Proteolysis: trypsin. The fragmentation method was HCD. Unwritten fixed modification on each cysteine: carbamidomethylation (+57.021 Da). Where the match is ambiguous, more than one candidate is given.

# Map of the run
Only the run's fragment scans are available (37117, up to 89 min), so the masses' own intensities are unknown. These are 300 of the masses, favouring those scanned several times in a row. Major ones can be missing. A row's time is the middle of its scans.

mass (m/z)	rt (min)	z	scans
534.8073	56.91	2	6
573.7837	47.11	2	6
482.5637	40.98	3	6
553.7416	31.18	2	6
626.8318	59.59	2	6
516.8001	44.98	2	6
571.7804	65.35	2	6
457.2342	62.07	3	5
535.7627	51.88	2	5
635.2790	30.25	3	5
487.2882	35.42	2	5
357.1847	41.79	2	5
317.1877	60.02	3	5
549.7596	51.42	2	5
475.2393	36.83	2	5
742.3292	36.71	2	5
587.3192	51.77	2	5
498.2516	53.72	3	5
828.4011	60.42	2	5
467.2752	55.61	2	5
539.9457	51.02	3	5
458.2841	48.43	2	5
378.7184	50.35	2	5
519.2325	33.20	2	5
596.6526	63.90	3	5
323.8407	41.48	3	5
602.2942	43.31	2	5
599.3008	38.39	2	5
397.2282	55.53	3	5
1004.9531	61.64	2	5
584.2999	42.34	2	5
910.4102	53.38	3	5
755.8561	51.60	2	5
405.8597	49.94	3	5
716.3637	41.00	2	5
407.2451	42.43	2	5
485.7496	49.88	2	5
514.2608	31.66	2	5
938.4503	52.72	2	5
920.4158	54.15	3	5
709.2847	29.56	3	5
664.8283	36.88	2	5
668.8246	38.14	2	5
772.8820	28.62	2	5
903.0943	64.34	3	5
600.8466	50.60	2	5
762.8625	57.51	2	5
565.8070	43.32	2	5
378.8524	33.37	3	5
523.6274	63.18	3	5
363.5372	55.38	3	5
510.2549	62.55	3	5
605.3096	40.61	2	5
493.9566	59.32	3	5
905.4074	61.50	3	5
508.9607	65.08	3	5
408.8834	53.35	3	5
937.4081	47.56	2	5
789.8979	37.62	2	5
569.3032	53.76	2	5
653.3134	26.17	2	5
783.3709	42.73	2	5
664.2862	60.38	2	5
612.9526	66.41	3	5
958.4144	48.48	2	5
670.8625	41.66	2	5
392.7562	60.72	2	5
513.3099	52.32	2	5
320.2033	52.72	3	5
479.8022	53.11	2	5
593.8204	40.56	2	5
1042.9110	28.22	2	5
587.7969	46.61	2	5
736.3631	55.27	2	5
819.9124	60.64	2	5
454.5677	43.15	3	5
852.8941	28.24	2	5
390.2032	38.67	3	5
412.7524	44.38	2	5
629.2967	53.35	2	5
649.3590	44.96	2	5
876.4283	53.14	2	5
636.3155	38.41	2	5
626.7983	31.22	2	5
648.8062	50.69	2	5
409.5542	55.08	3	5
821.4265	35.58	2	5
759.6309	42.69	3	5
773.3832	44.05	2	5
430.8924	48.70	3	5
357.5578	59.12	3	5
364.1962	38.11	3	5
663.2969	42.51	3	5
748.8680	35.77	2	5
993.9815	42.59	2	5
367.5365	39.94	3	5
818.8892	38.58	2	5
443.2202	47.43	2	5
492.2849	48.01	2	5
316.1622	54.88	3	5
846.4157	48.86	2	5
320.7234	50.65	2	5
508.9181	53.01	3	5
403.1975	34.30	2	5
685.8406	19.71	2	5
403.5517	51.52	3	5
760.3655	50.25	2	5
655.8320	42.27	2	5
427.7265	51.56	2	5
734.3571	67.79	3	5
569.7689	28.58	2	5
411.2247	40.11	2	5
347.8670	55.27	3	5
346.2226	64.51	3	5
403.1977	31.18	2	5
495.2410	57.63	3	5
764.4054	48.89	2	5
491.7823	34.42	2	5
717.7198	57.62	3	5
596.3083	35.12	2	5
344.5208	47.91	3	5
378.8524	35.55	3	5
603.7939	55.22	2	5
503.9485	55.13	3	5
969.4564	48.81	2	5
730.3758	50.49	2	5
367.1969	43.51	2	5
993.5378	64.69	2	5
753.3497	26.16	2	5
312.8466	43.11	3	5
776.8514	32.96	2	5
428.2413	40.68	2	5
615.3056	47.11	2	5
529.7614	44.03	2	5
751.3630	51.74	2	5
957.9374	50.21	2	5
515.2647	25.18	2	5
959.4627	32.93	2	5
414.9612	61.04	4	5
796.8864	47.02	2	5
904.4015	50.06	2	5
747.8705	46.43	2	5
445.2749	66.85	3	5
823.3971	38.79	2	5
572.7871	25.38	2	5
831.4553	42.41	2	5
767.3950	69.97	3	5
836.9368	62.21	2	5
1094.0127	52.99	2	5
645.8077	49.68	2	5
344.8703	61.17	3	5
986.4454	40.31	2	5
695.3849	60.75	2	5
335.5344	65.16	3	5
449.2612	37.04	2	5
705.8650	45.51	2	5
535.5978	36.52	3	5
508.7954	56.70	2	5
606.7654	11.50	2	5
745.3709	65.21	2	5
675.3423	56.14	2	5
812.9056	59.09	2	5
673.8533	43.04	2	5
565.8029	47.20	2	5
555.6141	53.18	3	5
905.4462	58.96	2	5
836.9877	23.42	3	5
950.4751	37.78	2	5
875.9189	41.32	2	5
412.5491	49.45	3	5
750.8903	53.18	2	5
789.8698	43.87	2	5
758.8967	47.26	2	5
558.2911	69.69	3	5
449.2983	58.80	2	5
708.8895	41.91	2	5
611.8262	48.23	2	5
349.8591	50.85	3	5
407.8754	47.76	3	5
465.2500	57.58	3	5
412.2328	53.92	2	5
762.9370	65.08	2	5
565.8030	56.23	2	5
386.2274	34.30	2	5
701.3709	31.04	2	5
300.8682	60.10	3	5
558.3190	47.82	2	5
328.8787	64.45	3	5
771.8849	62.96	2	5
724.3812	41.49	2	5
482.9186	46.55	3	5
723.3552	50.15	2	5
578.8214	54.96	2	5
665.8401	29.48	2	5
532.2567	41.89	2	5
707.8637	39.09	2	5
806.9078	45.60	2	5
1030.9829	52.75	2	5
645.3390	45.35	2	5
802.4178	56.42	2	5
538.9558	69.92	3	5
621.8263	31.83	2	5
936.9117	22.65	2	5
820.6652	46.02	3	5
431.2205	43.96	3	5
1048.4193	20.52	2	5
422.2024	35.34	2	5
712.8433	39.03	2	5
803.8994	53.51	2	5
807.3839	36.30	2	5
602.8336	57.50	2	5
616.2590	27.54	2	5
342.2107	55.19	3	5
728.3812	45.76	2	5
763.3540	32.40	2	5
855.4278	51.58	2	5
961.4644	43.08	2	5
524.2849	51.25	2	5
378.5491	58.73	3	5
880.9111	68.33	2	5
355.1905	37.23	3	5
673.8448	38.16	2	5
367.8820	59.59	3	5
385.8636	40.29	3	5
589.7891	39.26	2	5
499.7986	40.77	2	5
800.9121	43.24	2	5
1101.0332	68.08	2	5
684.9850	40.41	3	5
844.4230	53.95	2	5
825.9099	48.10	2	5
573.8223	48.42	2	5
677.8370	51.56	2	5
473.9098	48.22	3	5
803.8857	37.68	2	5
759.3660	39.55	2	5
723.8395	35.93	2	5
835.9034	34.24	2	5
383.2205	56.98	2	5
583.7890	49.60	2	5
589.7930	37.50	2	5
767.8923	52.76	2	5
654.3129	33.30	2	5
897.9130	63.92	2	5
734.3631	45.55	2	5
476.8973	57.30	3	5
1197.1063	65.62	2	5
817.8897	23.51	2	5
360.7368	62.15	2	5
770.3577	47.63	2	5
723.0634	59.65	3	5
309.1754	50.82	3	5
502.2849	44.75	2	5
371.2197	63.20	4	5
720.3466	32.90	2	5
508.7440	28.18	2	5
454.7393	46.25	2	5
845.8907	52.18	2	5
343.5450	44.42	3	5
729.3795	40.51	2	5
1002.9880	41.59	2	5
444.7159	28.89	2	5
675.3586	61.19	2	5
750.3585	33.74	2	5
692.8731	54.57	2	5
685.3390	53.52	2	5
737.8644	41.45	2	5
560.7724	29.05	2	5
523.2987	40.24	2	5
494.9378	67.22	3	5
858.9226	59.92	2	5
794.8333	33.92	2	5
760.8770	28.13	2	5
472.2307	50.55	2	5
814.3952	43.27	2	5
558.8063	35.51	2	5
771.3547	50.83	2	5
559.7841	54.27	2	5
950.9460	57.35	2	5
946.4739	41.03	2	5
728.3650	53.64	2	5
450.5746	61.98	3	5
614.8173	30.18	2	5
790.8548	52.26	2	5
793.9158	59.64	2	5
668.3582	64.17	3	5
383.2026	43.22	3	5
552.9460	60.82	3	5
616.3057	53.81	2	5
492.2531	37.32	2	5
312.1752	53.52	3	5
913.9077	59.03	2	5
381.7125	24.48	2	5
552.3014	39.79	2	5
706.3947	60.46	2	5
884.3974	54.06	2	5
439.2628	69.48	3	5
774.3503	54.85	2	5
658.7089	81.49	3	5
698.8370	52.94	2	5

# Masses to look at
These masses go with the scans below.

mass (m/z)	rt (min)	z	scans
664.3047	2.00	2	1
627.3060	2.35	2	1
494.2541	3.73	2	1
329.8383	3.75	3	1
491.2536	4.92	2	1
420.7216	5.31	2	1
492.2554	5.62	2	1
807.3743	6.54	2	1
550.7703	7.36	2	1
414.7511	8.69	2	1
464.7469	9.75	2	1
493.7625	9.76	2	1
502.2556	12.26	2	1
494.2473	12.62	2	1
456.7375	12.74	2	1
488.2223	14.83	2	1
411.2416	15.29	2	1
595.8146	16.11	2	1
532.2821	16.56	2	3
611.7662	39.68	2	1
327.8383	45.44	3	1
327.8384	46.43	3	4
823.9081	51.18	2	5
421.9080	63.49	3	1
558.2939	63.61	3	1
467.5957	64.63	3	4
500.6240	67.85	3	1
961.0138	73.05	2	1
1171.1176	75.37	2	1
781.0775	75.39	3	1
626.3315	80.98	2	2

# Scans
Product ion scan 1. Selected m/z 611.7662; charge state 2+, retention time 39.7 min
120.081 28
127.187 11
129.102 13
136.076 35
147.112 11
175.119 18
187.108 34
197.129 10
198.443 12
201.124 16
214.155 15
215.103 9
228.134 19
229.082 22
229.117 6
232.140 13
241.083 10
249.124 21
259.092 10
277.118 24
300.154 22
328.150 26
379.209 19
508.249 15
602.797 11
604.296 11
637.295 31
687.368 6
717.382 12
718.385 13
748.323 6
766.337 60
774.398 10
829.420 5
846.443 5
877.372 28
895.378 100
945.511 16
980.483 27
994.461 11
Candidates: {"(+42.01)-ADVEEEEFGR": "99%"}
Peak annotations:
120.081 → imm. F
175.119 → y1
187.108 → int. DV-28
201.124 → int. VE-28
215.103 → int. DV
229.082 → b2
229.117 → int. VE
232.140 → y2
241.083 → int. EE-18
249.124 → int. EF-28
259.092 → int. EE
277.118 → int. EF
300.154 → a3
328.150 → b3
379.209 → y3
508.249 → y4
637.295 → y5
748.323 → y6-18
766.337 → y6
877.372 → y7-18
895.378 → y7

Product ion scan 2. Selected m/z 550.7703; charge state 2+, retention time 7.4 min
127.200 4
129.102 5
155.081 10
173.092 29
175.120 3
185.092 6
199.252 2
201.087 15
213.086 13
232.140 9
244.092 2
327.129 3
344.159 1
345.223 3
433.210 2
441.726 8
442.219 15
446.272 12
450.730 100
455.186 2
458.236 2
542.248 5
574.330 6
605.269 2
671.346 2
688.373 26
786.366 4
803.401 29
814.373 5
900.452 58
Candidates: {"AEPDNQTLGR": "99%"}
Peak annotations:
173.092 → a2
175.120 → y1
185.092 → int. PD-28
201.087 → b2
213.086 → int. PD
232.140 → y2
327.129 → int. PDN
345.223 → y3
441.726 → y8-18^2+
442.219 → y8-17^2+
446.272 → y4
450.730 → y8^2+
455.186 → int. PDNQ
574.330 → y5
671.346 → y6-17
688.373 → y6
803.401 → y7
900.452 → y8

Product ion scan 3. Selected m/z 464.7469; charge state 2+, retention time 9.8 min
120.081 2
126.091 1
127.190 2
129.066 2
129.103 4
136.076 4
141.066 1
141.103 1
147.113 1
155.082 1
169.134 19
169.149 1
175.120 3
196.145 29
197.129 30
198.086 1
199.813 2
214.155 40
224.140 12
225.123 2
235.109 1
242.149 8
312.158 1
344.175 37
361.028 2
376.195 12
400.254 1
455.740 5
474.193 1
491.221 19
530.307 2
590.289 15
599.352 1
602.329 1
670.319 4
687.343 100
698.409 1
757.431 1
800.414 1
Candidates: {"QLPVDNSR": "99%"}
Peak annotations:
169.134 → int. PV-28
175.120 → y1
197.129 → int. PV
214.155 → a2
224.140 → b2-18
225.123 → b2-17
242.149 → b2
312.158 → int. PVD
344.175 → y6^2+
376.195 → y3
455.740 → precursor-18^2+
474.193 → y4-17
491.221 → y4
590.289 → y5
670.319 → y6-17
687.343 → y6

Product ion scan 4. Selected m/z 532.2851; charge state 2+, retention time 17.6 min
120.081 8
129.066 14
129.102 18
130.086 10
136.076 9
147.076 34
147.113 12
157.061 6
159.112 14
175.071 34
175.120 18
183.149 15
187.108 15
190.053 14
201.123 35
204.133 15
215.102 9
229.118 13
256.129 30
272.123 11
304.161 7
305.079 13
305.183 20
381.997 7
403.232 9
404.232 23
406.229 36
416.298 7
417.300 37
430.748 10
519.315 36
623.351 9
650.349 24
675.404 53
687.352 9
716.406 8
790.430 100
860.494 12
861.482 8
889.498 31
Candidates: {"SSVDGVITTGK": "99%"}
Peak annotations:
129.102 → y1-18
130.086 → y1-17
147.076 → a2
147.113 → y1
157.061 → b2-18
175.071 → b2
187.108 → y2-17
204.133 → y2
215.102 → int. VD
256.129 → b3-18
272.123 → int. VDG
305.183 → y3
406.229 → y4
519.315 → y5
675.404 → y7
790.430 → y8
889.498 → y9

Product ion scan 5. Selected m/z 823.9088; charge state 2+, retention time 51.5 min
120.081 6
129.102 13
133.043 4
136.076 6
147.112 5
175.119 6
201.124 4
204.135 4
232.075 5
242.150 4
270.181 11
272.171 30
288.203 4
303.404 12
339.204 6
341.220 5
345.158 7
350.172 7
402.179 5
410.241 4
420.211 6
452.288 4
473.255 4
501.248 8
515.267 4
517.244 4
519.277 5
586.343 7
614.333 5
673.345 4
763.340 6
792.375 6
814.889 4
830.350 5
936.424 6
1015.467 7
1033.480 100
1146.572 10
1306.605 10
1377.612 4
Candidates: {"VGLACLPGSSGQ(+0.98)VSEGK": "95%"}
Peak annotations:
129.102 → a2
133.043 → imm. C(cam)
147.112 → y1
204.135 → y2
232.075 → int. AC
242.150 → int. GLA
270.181 → b3
341.220 → b4
345.158 → int. LAC
402.179 → int. GLAC
420.211 → y4
473.255 → a5
501.248 → b5
517.244 → y11^2+
519.277 → y5
586.343 → a6
614.333 → b6
792.375 → y8
814.889 → precursor-18^2+
936.424 → y10
1015.467 → y11-18
1033.480 → y11
1146.572 → y12
1306.605 → y13
1377.612 → y14

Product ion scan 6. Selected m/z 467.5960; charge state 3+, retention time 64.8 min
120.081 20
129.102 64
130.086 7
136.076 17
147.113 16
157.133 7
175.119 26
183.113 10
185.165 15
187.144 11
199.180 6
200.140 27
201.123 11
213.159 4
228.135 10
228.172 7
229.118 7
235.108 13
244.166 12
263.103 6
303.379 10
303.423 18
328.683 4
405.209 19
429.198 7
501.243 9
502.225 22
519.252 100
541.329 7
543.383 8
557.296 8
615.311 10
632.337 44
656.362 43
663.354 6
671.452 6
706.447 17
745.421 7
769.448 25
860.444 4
Candidates: {"VKEAIDILNTER": "98%"}
Peak annotations:
175.119 → y1
200.140 → int. LN-28
201.123 → int. ID-28
228.135 → int. LN
228.172 → b2
229.118 → int. ID
328.683 → b6^2+
405.209 → y3
429.198 → int. EAID
501.243 → y4-18
502.225 → y4-17
519.252 → y4
541.329 → b5
615.311 → y5-17
632.337 → y5
656.362 → b6
745.421 → y6
769.448 → b7
860.444 → y7

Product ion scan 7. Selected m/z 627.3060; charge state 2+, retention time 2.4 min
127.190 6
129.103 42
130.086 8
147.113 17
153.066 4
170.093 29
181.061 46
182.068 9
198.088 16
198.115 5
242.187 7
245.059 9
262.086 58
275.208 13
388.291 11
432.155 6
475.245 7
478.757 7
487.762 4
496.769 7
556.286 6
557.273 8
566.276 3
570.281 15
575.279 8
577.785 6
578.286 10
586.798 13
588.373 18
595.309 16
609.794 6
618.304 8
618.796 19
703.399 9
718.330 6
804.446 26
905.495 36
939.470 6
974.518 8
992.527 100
Candidates: {"NM(+15.99)STTN(+0.98)AELKK": "99%"}
Peak annotations:
129.103 → y1-18
130.086 → y1-17
147.113 → y1
198.088 → b2-64
242.187 → int. LK
245.059 → b2-17
262.086 → b2
275.208 → y2
388.291 → y3
432.155 → b4-18
487.762 → y9-18^2+
496.769 → y9^2+
570.281 → y10^2+
588.373 → y5
595.309 → precursor-64^2+
618.304 → precursor-18^2+
618.796 → precursor-17^2+
703.399 → y6
804.446 → y7
905.495 → y8
974.518 → y9-18
992.527 → y9

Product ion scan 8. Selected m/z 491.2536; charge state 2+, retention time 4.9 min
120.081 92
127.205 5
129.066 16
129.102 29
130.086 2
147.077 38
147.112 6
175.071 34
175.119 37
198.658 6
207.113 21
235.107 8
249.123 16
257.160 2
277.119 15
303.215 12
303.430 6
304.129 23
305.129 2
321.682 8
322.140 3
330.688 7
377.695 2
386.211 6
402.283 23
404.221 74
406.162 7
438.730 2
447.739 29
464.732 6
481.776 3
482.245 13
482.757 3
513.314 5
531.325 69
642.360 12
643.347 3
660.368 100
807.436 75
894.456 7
Candidates: {"SSFEEVKR": "99%"}
Peak annotations:
120.081 → imm. F
147.077 → a2
175.071 → b2
175.119 → y1
207.113 → int. SF-28
235.107 → int. SF
249.123 → int. FE-28
257.160 → y4-18^2+
277.119 → int. FE
303.215 → y2
304.129 → b3-18
321.682 → y5-18^2+
322.140 → b3
330.688 → y5^2+
402.283 → y3
404.221 → y6^2+
406.162 → int. FEE
438.730 → y7-18^2+
447.739 → y7^2+
482.245 → precursor-18^2+
513.314 → y4-18
531.325 → y4
642.360 → y5-18
643.347 → y5-17
660.368 → y5
807.436 → y6

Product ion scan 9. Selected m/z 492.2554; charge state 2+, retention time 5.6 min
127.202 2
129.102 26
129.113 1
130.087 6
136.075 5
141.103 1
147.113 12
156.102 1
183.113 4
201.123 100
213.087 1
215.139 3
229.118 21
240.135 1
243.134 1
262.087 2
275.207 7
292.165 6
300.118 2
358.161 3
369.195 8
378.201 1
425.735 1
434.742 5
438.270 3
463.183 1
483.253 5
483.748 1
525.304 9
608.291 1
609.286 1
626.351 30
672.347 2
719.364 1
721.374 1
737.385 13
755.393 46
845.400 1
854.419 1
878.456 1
Candidates: {"DLETSYKK": "99%"}
Peak annotations:
129.102 → y1-18
130.087 → y1-17
136.075 → imm. Y
147.113 → y1
201.123 → a2
215.139 → int. LE-28
229.118 → b2
243.134 → int. LE
275.207 → y2
292.165 → int. YK
358.161 → b3
369.195 → y6-18^2+
378.201 → y6^2+
425.735 → y7-18^2+
434.742 → y7^2+
438.270 → y3
483.253 → precursor-18^2+
525.304 → y4
626.351 → y5
737.385 → y6-18
755.393 → y6

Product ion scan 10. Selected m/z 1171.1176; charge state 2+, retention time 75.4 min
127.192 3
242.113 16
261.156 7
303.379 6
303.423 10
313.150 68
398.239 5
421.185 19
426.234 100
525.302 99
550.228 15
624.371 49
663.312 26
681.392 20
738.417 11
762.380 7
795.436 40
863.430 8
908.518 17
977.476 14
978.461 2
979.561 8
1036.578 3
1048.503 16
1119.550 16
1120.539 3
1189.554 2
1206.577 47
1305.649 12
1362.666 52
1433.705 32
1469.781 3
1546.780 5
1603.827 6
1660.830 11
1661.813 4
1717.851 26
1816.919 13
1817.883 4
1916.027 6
Candidates: {"(+42.01)-AQAIVVGGGLAGVSAANTVLECGGK": "99%"}
Peak annotations:
242.113 → b2
261.156 → y3
313.150 → b3
398.239 → a4
421.185 → y4
426.234 → b4
525.302 → b5
550.228 → y5
624.371 → b6
663.312 → y6
681.392 → b7
738.417 → b8
762.380 → y7
795.436 → b9
863.430 → y8
908.518 → b10
977.476 → y9
979.561 → b11
1036.578 → b12
1048.503 → y10
1119.550 → y11
1189.554 → y12-17
1206.577 → y12
1305.649 → y13
1362.666 → y14
1433.705 → y15
1546.780 → y16
1660.830 → y18
1717.851 → y19
1816.919 → y20

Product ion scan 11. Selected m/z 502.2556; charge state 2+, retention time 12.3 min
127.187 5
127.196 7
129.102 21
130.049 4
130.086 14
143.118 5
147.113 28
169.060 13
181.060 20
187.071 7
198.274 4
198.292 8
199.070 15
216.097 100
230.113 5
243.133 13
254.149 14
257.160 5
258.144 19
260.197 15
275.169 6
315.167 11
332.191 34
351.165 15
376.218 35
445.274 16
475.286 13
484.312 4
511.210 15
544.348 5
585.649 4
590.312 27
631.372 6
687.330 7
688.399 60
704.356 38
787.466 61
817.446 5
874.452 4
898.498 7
Candidates: {"EGLNDVTQK": "99%"}
Peak annotations:
129.102 → y1-18
130.086 → y1-17
147.113 → y1
169.060 → b2-18
187.071 → b2
257.160 → y2-18
258.144 → y2-17
275.169 → y2
376.218 → y3
475.286 → y4
511.210 → b5-18
590.312 → y5
687.330 → y6-17
704.356 → y6
817.446 → y7
874.452 → y8
Apparently also in the isolation window: SQVGSVIGQK [z=2] - b2 216.097, b3 315.167, y3 332.191, y4 445.274, y5 544.348, y6 631.372, y7 688.399, y8 787.466

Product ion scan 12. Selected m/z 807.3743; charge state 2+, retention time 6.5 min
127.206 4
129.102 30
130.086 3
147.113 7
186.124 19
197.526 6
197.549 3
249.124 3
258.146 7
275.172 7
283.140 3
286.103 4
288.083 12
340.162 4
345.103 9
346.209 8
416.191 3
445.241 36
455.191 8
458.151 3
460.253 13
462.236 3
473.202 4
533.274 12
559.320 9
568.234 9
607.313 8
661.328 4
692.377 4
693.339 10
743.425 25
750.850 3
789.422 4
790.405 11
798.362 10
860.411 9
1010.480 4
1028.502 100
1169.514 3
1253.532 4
Candidates: {"(+42.01)-ADGDGKPAGTEQPGGSK": "99%"}
Peak annotations:
129.102 → y1-18
130.086 → y1-17
147.113 → y1
186.124 → int. GK
283.140 → int. QPG
286.103 → b3
288.083 → int. DGD
340.162 → int. QPGG
345.103 → int. DGDG
445.241 → y5
458.151 → b5
568.234 → b6-18
607.313 → y13^2+
693.339 → y15^2+
750.850 → y16^2+
798.362 → precursor-18^2+
860.411 → y9
1028.502 → y11
1169.514 → b12

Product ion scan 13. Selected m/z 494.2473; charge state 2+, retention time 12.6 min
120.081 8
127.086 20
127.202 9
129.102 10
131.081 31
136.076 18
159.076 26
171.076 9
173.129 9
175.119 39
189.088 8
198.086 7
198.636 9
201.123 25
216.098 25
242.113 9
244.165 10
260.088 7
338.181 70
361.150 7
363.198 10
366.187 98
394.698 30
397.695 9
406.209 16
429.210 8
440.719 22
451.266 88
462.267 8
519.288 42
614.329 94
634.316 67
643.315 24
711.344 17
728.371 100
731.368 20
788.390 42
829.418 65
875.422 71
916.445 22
Candidates: {"ASTNYIYR": "99%"}
Peak annotations:
131.081 → a2
136.076 → imm. Y
159.076 → b2
171.076 → int. ST-18
175.119 → y1
189.088 → int. ST
198.086 → int. TN-18
216.098 → int. TN
242.113 → b3-18
338.181 → y2
406.209 → y6-18^2+
451.266 → y3
614.329 → y4
711.344 → y5-17
728.371 → y5
829.418 → y6
916.445 → y7

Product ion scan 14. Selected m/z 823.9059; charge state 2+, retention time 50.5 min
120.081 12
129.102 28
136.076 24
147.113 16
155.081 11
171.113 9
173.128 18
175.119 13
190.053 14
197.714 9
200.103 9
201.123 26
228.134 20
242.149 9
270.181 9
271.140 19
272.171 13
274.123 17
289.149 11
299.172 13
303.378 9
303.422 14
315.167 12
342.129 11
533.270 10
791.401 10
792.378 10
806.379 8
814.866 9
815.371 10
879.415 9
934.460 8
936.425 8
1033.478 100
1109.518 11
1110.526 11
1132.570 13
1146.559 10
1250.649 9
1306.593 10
Same precursor as scan 5. The peaks in common include scan 5's b3, y1, y8, y10, y11, y12 and y13.
Candidates: {"VGLACLPGSSGQ(+0.98)VSEGK": "90%"}
Peak annotations:
129.102 → a2
147.113 → y1
242.149 → int. GLA
270.181 → b3
315.167 → y3-18
792.378 → y8
879.415 → y9
936.425 → y10
1033.478 → y11
1110.526 → b12-18
1146.559 → y12
1306.593 → y13

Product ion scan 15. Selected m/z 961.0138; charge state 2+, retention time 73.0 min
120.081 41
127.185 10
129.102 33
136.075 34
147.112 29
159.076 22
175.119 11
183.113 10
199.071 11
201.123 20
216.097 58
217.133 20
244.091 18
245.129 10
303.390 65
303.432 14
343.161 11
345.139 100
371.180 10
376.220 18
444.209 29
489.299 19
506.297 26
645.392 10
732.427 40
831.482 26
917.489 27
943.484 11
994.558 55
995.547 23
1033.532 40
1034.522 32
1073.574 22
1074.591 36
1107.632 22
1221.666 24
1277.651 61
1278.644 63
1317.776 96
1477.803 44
Candidates: {"TNEVCPLLYVSGVLTQK": "99%"}
Peak annotations:
129.102 → y1-18
136.075 → imm. Y
147.112 → y1
199.071 → b2-17
216.097 → b2
244.091 → int. NE
343.161 → int. NEV
345.139 → b3
376.220 → y3
444.209 → b4
489.299 → y4
645.392 → y6
732.427 → y7
831.482 → y8
994.558 → y9
1107.632 → y10
1317.776 → y12
1477.803 → y13

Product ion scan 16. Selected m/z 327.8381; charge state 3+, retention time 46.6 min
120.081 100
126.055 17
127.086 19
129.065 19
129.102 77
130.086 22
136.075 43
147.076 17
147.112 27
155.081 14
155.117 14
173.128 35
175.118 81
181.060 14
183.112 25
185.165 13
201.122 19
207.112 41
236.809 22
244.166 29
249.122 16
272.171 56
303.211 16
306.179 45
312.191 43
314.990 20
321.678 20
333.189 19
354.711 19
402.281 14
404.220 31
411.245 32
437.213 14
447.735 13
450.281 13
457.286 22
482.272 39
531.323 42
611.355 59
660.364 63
The same neutral mass as scan 8, in a different charge state, but 42 min later. The peaks in common include scan 8's y1, y2, y3, y4, y5, y6^2+ and y7^2+.
Candidates: {"SSFEEVKR": "99%"}
Peak annotations:
120.081 → imm. F
147.076 → a2
175.118 → y1
303.211 → y2
321.678 → y5-18^2+
402.281 → y3
404.220 → y6^2+
447.735 → y7^2+
531.323 → y4
660.364 → y5

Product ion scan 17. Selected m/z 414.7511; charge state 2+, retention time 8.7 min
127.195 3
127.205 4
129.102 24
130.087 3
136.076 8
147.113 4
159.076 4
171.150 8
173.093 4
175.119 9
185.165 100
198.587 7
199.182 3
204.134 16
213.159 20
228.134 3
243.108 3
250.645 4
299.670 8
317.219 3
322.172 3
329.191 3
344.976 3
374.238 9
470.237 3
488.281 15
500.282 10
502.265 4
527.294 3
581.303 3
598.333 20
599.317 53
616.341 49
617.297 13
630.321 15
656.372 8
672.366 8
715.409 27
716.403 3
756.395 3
Candidates: {"LVQNGLGK": "99%"}
Peak annotations:
129.102 → y1-18
130.087 → y1-17
147.113 → y1
185.165 → a2
204.134 → y2
213.159 → b2
228.134 → int. VQ
243.108 → int. QN
317.219 → y3
374.238 → y4
488.281 → y5
599.317 → y6-17
616.341 → y6
715.409 → y7

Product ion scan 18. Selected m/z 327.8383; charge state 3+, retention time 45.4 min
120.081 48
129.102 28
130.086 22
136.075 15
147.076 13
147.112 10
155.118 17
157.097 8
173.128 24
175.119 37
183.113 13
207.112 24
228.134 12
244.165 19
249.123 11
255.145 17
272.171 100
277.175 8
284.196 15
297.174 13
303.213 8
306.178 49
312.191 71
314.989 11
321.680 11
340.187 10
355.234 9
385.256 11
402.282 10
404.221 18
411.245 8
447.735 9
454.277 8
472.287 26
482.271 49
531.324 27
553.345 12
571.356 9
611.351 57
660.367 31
Same neutral mass as scan 8, in a different charge state, but 41 min later. The peaks in common include that scan's y1, y2, y3, y4, y5, y6^2+ and y7^2+.
Candidates: {"SSFEEVKR": "99%"}
Peak annotations:
120.081 → imm. F
147.076 → a2
175.119 → y1
303.213 → y2
321.680 → y5-18^2+
385.256 → y3-17
402.282 → y3
404.221 → y6^2+
447.735 → y7^2+
531.324 → y4
660.367 → y5

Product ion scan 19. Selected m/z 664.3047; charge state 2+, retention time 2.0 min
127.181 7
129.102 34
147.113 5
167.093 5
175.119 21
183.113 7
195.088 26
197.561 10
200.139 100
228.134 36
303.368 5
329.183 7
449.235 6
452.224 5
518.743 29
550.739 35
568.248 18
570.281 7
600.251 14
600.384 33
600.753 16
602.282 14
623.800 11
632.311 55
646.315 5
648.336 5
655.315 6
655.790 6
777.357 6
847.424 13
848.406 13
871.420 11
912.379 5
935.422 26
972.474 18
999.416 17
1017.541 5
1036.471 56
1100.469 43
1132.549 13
Candidates: {"NITSAM(+15.99)M(+15.99)EKDR": "90%"}
Peak annotations:
175.119 → y1
200.139 → a2
228.134 → b2
329.183 → b3
518.743 → y9-64^2+
550.739 → y9^2+
568.248 → b10-18^2+
655.790 → precursor-17^2+
777.357 → y6-64
935.422 → y8-64
999.416 → y8
1036.471 → y9-64
1100.469 → y9

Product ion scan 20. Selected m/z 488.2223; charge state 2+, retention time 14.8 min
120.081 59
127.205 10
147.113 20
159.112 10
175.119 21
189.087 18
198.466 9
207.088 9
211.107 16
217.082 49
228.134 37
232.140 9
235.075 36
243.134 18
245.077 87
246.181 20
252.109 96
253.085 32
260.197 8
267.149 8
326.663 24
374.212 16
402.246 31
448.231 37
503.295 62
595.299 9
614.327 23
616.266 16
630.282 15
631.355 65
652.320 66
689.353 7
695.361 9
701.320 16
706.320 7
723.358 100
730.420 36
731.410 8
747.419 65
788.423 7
Candidates: {"HNPVFGAM(+15.99)S": "99%"}
Peak annotations:
120.081 → imm. F
189.087 → y2-64
235.075 → y2-18
252.109 → b2
253.085 → y2
326.663 → b6^2+
448.231 → b4
595.299 → b5
652.320 → b6
695.361 → a7
723.358 → b7

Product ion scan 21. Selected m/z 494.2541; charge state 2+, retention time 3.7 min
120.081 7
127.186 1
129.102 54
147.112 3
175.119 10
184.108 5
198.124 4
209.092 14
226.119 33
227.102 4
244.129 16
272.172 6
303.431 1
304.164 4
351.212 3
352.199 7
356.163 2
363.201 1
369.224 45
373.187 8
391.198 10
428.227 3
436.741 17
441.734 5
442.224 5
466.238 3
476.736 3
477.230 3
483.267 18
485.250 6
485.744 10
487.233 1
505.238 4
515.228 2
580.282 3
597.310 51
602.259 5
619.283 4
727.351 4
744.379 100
Candidates: {"DKFNNPPR": "99%"}
Peak annotations:
120.081 → imm. F
175.119 → y1
226.119 → b2-18
227.102 → b2-17
244.129 → b2
272.172 → y2
351.212 → y3-18
352.199 → y3-17
363.201 → a3
369.224 → y3
373.187 → b3-18
391.198 → b3
428.227 → y7-17^2+
436.741 → y7^2+
466.238 → y4-17
483.267 → y4
485.250 → precursor-18^2+
485.744 → precursor-17^2+
487.233 → b4-18
505.238 → b4
580.282 → y5-17
597.310 → y5
602.259 → b5-17
619.283 → b5
727.351 → y6-17
744.379 → y6

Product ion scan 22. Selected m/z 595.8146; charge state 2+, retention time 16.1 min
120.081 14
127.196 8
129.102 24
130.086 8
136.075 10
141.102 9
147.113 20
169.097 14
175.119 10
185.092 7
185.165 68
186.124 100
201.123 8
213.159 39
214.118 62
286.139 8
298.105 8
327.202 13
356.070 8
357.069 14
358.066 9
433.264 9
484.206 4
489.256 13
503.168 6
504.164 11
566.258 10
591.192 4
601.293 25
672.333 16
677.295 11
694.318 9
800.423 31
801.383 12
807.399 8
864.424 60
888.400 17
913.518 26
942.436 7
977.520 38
Candidates: {"NVIGIQM(+15.99)GTNK": "75%", "NVIGLQM(+15.99)GTNK": "25%"}
I/L variants: identical fragment masses.
Peak annotations (first sequence):
129.102 → y1-18
130.086 → y1-17
147.113 → y1
185.165 → int. VI-28
186.124 → a2
213.159 → int. VI
214.118 → b2
327.202 → b3
489.256 → y9^2+
566.258 → y5
677.295 → y6-17
694.318 → y6
800.423 → y8-64
807.399 → y7
864.424 → y8

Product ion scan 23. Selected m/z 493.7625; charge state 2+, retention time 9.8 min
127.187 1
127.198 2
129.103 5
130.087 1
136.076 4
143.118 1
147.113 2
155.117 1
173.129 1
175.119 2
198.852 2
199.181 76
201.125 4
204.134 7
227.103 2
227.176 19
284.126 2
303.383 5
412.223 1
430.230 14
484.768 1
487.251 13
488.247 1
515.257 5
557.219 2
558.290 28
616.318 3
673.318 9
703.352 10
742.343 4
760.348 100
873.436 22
Candidates: {"IISDAGPEGK": "99%"}
Peak annotations:
129.103 → y1-18
130.087 → y1-17
147.113 → y1
173.129 → int. IS-28
199.181 → a2
201.125 → int. IS
204.134 → y2
227.103 → int. PE
227.176 → b2
284.126 → int. GPE
412.223 → y4-18
430.230 → y4
487.251 → y5
558.290 → y6
673.318 → y7
742.343 → y8-18
760.348 → y8
873.436 → y9

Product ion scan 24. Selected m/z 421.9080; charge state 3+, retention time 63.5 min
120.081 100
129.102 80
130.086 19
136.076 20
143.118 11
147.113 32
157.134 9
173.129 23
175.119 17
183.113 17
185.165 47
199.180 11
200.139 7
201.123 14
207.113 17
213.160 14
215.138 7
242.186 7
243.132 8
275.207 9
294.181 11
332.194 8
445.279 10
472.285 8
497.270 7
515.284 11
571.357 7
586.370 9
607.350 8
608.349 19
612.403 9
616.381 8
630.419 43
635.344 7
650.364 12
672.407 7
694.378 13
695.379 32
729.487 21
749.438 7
Candidates: {"QVSSIVSM(+15.99)LRK": "90%"}
Peak annotations:
129.102 → y1-18
130.086 → y1-17
147.113 → y1
200.139 → a2
497.270 → b5-18
515.284 → b5
586.370 → y5-64
650.364 → y5
749.438 → y6

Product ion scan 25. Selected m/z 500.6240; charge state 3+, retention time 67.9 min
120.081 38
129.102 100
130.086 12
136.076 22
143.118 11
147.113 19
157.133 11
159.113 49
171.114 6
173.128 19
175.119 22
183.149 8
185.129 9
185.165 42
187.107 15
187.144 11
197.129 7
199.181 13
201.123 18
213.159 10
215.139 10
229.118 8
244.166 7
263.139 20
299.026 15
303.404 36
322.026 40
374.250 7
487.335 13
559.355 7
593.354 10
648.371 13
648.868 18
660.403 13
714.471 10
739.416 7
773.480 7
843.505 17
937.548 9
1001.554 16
Candidates: {"SVQGATLENILAKR": "99%"}
Peak annotations:
159.113 → a2
175.119 → y1
187.107 → b2
374.250 → y3
487.335 → y4
593.354 → y11^2+
648.371 → y12-18^2+
648.868 → y12-17^2+
843.505 → y7

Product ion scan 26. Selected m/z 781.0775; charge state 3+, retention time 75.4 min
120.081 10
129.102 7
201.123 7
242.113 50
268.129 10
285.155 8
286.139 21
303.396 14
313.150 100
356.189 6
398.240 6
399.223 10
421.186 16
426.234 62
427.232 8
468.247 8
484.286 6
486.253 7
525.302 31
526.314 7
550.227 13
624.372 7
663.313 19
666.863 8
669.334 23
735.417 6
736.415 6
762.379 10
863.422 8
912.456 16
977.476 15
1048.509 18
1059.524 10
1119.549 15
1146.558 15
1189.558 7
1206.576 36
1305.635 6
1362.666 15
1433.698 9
Same neutral mass as scan 10, in a different charge state and at about the same time. Recurring here: that scan's y8, y9, y10, y11, y12, y13, y14 and y15.
Candidates: {"(+42.01)-AQAIVVGGGLAGVSAANTVLECGGK": "99%"}
Peak annotations:
129.102 → y1-18
201.123 → int. TV
242.113 → b2
285.155 → a3
313.150 → b3
398.240 → a4
421.186 → y4
426.234 → b4
525.302 → b5
550.227 → y5
624.372 → b6
663.313 → y6
762.379 → y7
863.422 → y8
977.476 → y9
1048.509 → y10
1119.549 → y11
1189.558 → y12-17
1206.576 → y12
1305.635 → y13
1362.666 → y14
1433.698 → y15

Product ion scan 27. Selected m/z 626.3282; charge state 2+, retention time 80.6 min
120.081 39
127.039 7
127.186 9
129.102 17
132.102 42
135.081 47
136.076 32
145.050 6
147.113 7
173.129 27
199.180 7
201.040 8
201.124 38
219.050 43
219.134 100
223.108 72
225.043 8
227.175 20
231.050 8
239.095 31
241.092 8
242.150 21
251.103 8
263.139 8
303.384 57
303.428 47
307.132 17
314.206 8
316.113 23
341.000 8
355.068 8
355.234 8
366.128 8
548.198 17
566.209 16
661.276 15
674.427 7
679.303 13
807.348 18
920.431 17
Candidates: {"SYDEALQILSL": "99%"}
Peak annotations:
132.102 → y1
136.076 → imm. Y
199.180 → int. IL-28
201.124 → y2-18
219.134 → y2
223.108 → a2
227.175 → int. IL
242.150 → int. LQ
251.103 → b2
314.206 → y3-18
316.113 → int. DEA
355.234 → int. LQI
366.128 → b3
548.198 → b5-18
566.209 → b5
661.276 → b6-18
807.348 → b7
920.431 → b8

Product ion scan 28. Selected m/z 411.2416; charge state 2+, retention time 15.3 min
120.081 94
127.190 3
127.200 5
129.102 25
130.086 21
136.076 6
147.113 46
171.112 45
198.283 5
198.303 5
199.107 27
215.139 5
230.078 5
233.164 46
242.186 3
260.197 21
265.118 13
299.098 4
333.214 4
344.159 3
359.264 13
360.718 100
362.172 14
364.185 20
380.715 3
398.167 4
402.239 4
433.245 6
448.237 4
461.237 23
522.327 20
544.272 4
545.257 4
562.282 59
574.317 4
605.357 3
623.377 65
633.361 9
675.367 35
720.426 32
Candidates: {"TPTYVIK": "99%"}
Peak annotations:
129.102 → y1-18
130.086 → y1-17
136.076 → imm. Y
147.113 → y1
171.112 → a2
199.107 → b2
242.186 → y2-18
260.197 → y2
265.118 → int. TY
344.159 → int. PTY-18
359.264 → y3
360.718 → y6^2+
362.172 → int. PTY
364.185 → int. TYV
402.239 → precursor-18^2+
461.237 → int. PTYV
522.327 → y4
544.272 → b5-18
562.282 → b5
605.357 → y5-18
623.377 → y5
675.367 → b6
720.426 → y6

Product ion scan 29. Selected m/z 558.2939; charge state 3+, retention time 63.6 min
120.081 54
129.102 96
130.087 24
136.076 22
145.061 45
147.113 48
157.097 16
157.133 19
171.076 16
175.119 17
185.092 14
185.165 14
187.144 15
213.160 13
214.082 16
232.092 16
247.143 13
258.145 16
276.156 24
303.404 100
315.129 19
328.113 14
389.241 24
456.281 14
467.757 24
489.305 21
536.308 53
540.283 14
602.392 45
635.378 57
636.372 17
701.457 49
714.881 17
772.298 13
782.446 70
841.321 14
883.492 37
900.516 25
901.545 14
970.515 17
Candidates: {"SPDDVEESIVLDKVK": "90%"}
Peak annotations:
129.102 → y1-18
130.087 → y1-17
147.113 → y1
157.097 → a2
185.092 → b2
328.113 → int. PDD
456.281 → int. VLDK
489.305 → y4
602.392 → y5
701.457 → y6
772.298 → b7
841.321 → b8-18

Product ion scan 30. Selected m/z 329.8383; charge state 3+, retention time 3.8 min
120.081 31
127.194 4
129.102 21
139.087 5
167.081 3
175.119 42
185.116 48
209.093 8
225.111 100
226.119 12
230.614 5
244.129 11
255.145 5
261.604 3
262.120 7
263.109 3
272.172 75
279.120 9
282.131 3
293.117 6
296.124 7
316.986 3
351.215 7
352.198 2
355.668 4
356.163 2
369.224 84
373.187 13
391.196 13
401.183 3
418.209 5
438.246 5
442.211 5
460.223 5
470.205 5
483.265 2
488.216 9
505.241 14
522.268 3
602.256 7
The same neutral mass as scan 21, in a different charge state and at about the same time. The peaks in common include scan 21's b2, b3, b4, y1, y2, y3 and y4.
Candidates: {"DKFNNPPR": "99%"}
Peak annotations:
120.081 → imm. F
175.119 → y1
185.116 → y3^2+
226.119 → b2-18
244.129 → b2
255.145 → y2-17
262.120 → int. FN
272.172 → y2
351.215 → y3-18
352.198 → y3-17
369.224 → y3
373.187 → b3-18
391.196 → b3
483.265 → y4
488.216 → b4-17
505.241 → b4
602.256 → b5-17

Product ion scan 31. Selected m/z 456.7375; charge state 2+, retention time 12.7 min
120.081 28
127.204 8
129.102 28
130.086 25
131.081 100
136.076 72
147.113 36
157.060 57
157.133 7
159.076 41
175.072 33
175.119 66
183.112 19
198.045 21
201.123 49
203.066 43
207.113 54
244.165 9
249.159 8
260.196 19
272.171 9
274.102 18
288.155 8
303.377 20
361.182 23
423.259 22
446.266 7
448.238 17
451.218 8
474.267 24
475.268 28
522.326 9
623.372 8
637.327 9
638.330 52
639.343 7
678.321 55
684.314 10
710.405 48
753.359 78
Candidates: {"SDSTVYIK": "99%"}
Peak annotations:
129.102 → y1-18
130.086 → y1-17
136.076 → imm. Y
147.113 → y1
175.072 → a2
203.066 → b2
260.196 → y2
288.155 → int. STV
423.259 → y3
451.218 → int. STVY
522.326 → y4
623.372 → y5
710.405 → y6

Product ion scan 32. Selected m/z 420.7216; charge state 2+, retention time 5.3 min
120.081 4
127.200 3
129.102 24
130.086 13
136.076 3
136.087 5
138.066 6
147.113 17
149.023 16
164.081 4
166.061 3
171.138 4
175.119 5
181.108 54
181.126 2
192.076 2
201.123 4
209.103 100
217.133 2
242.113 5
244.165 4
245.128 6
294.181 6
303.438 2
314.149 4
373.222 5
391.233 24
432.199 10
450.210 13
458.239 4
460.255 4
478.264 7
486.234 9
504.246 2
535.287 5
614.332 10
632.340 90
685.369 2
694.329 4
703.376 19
Candidates: {"HAPGSPFK": "99%"}
Peak annotations:
120.081 → imm. F
129.102 → y1-18
130.086 → y1-17
147.113 → y1
181.108 → a2
209.103 → b2
217.133 → int. PF-28
242.113 → int. PGS
245.128 → int. PF
294.181 → y2
373.222 → y3-18
391.233 → y3
432.199 → b5-18
450.210 → b5
460.255 → y4-18
478.264 → y4
486.234 → int. PGSPF
535.287 → y5
614.332 → y6-18
632.340 → y6
685.369 → y7-18
694.329 → b7
703.376 → y7

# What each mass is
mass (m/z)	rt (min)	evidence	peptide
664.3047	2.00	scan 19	NITSAM(+15.99)M(+15.99)EKDR
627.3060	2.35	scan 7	NM(+15.99)STTN(+0.98)AELKK
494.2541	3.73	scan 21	DKFNNPPR
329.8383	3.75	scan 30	DKFNNPPR
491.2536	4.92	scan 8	SSFEEVKR
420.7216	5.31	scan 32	HAPGSPFK
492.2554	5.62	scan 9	DLETSYKK
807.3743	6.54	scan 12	(+42.01)-ADGDGKPAGTEQPGGSK
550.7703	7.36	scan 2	AEPDNQTLGR
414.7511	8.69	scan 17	LVQNGLGK
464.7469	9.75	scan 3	QLPVDNSR
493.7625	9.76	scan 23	IISDAGPEGK
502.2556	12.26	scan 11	EGLNDVTQK
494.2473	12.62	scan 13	ASTNYIYR
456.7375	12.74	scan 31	SDSTVYIK
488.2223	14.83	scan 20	HNPVFGAM(+15.99)S
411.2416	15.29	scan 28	TPTYVIK
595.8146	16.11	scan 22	NVIGIQM(+15.99)GTNK (I or L uncertain)
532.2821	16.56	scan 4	SSVDGVITTGK
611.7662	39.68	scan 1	(+42.01)-ADVEEEEFGR
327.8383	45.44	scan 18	SSFEEVKR
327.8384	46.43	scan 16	SSFEEVKR
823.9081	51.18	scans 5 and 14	VGLACLPGSSGQ(+0.98)VSEGK
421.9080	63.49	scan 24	QVSSIVSM(+15.99)LRK
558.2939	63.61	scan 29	SPDDVEESIVLDKVK
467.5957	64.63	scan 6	VKEAIDILNTER
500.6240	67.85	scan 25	SVQGATLENILAKR
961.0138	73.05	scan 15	TNEVCPLLYVSGVLTQK
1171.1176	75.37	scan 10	(+42.01)-AQAIVVGGGLAGVSAANTVLECGGK
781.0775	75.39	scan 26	(+42.01)-AQAIVVGGGLAGVSAANTVLECGGK
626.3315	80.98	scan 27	SYDEALQILSL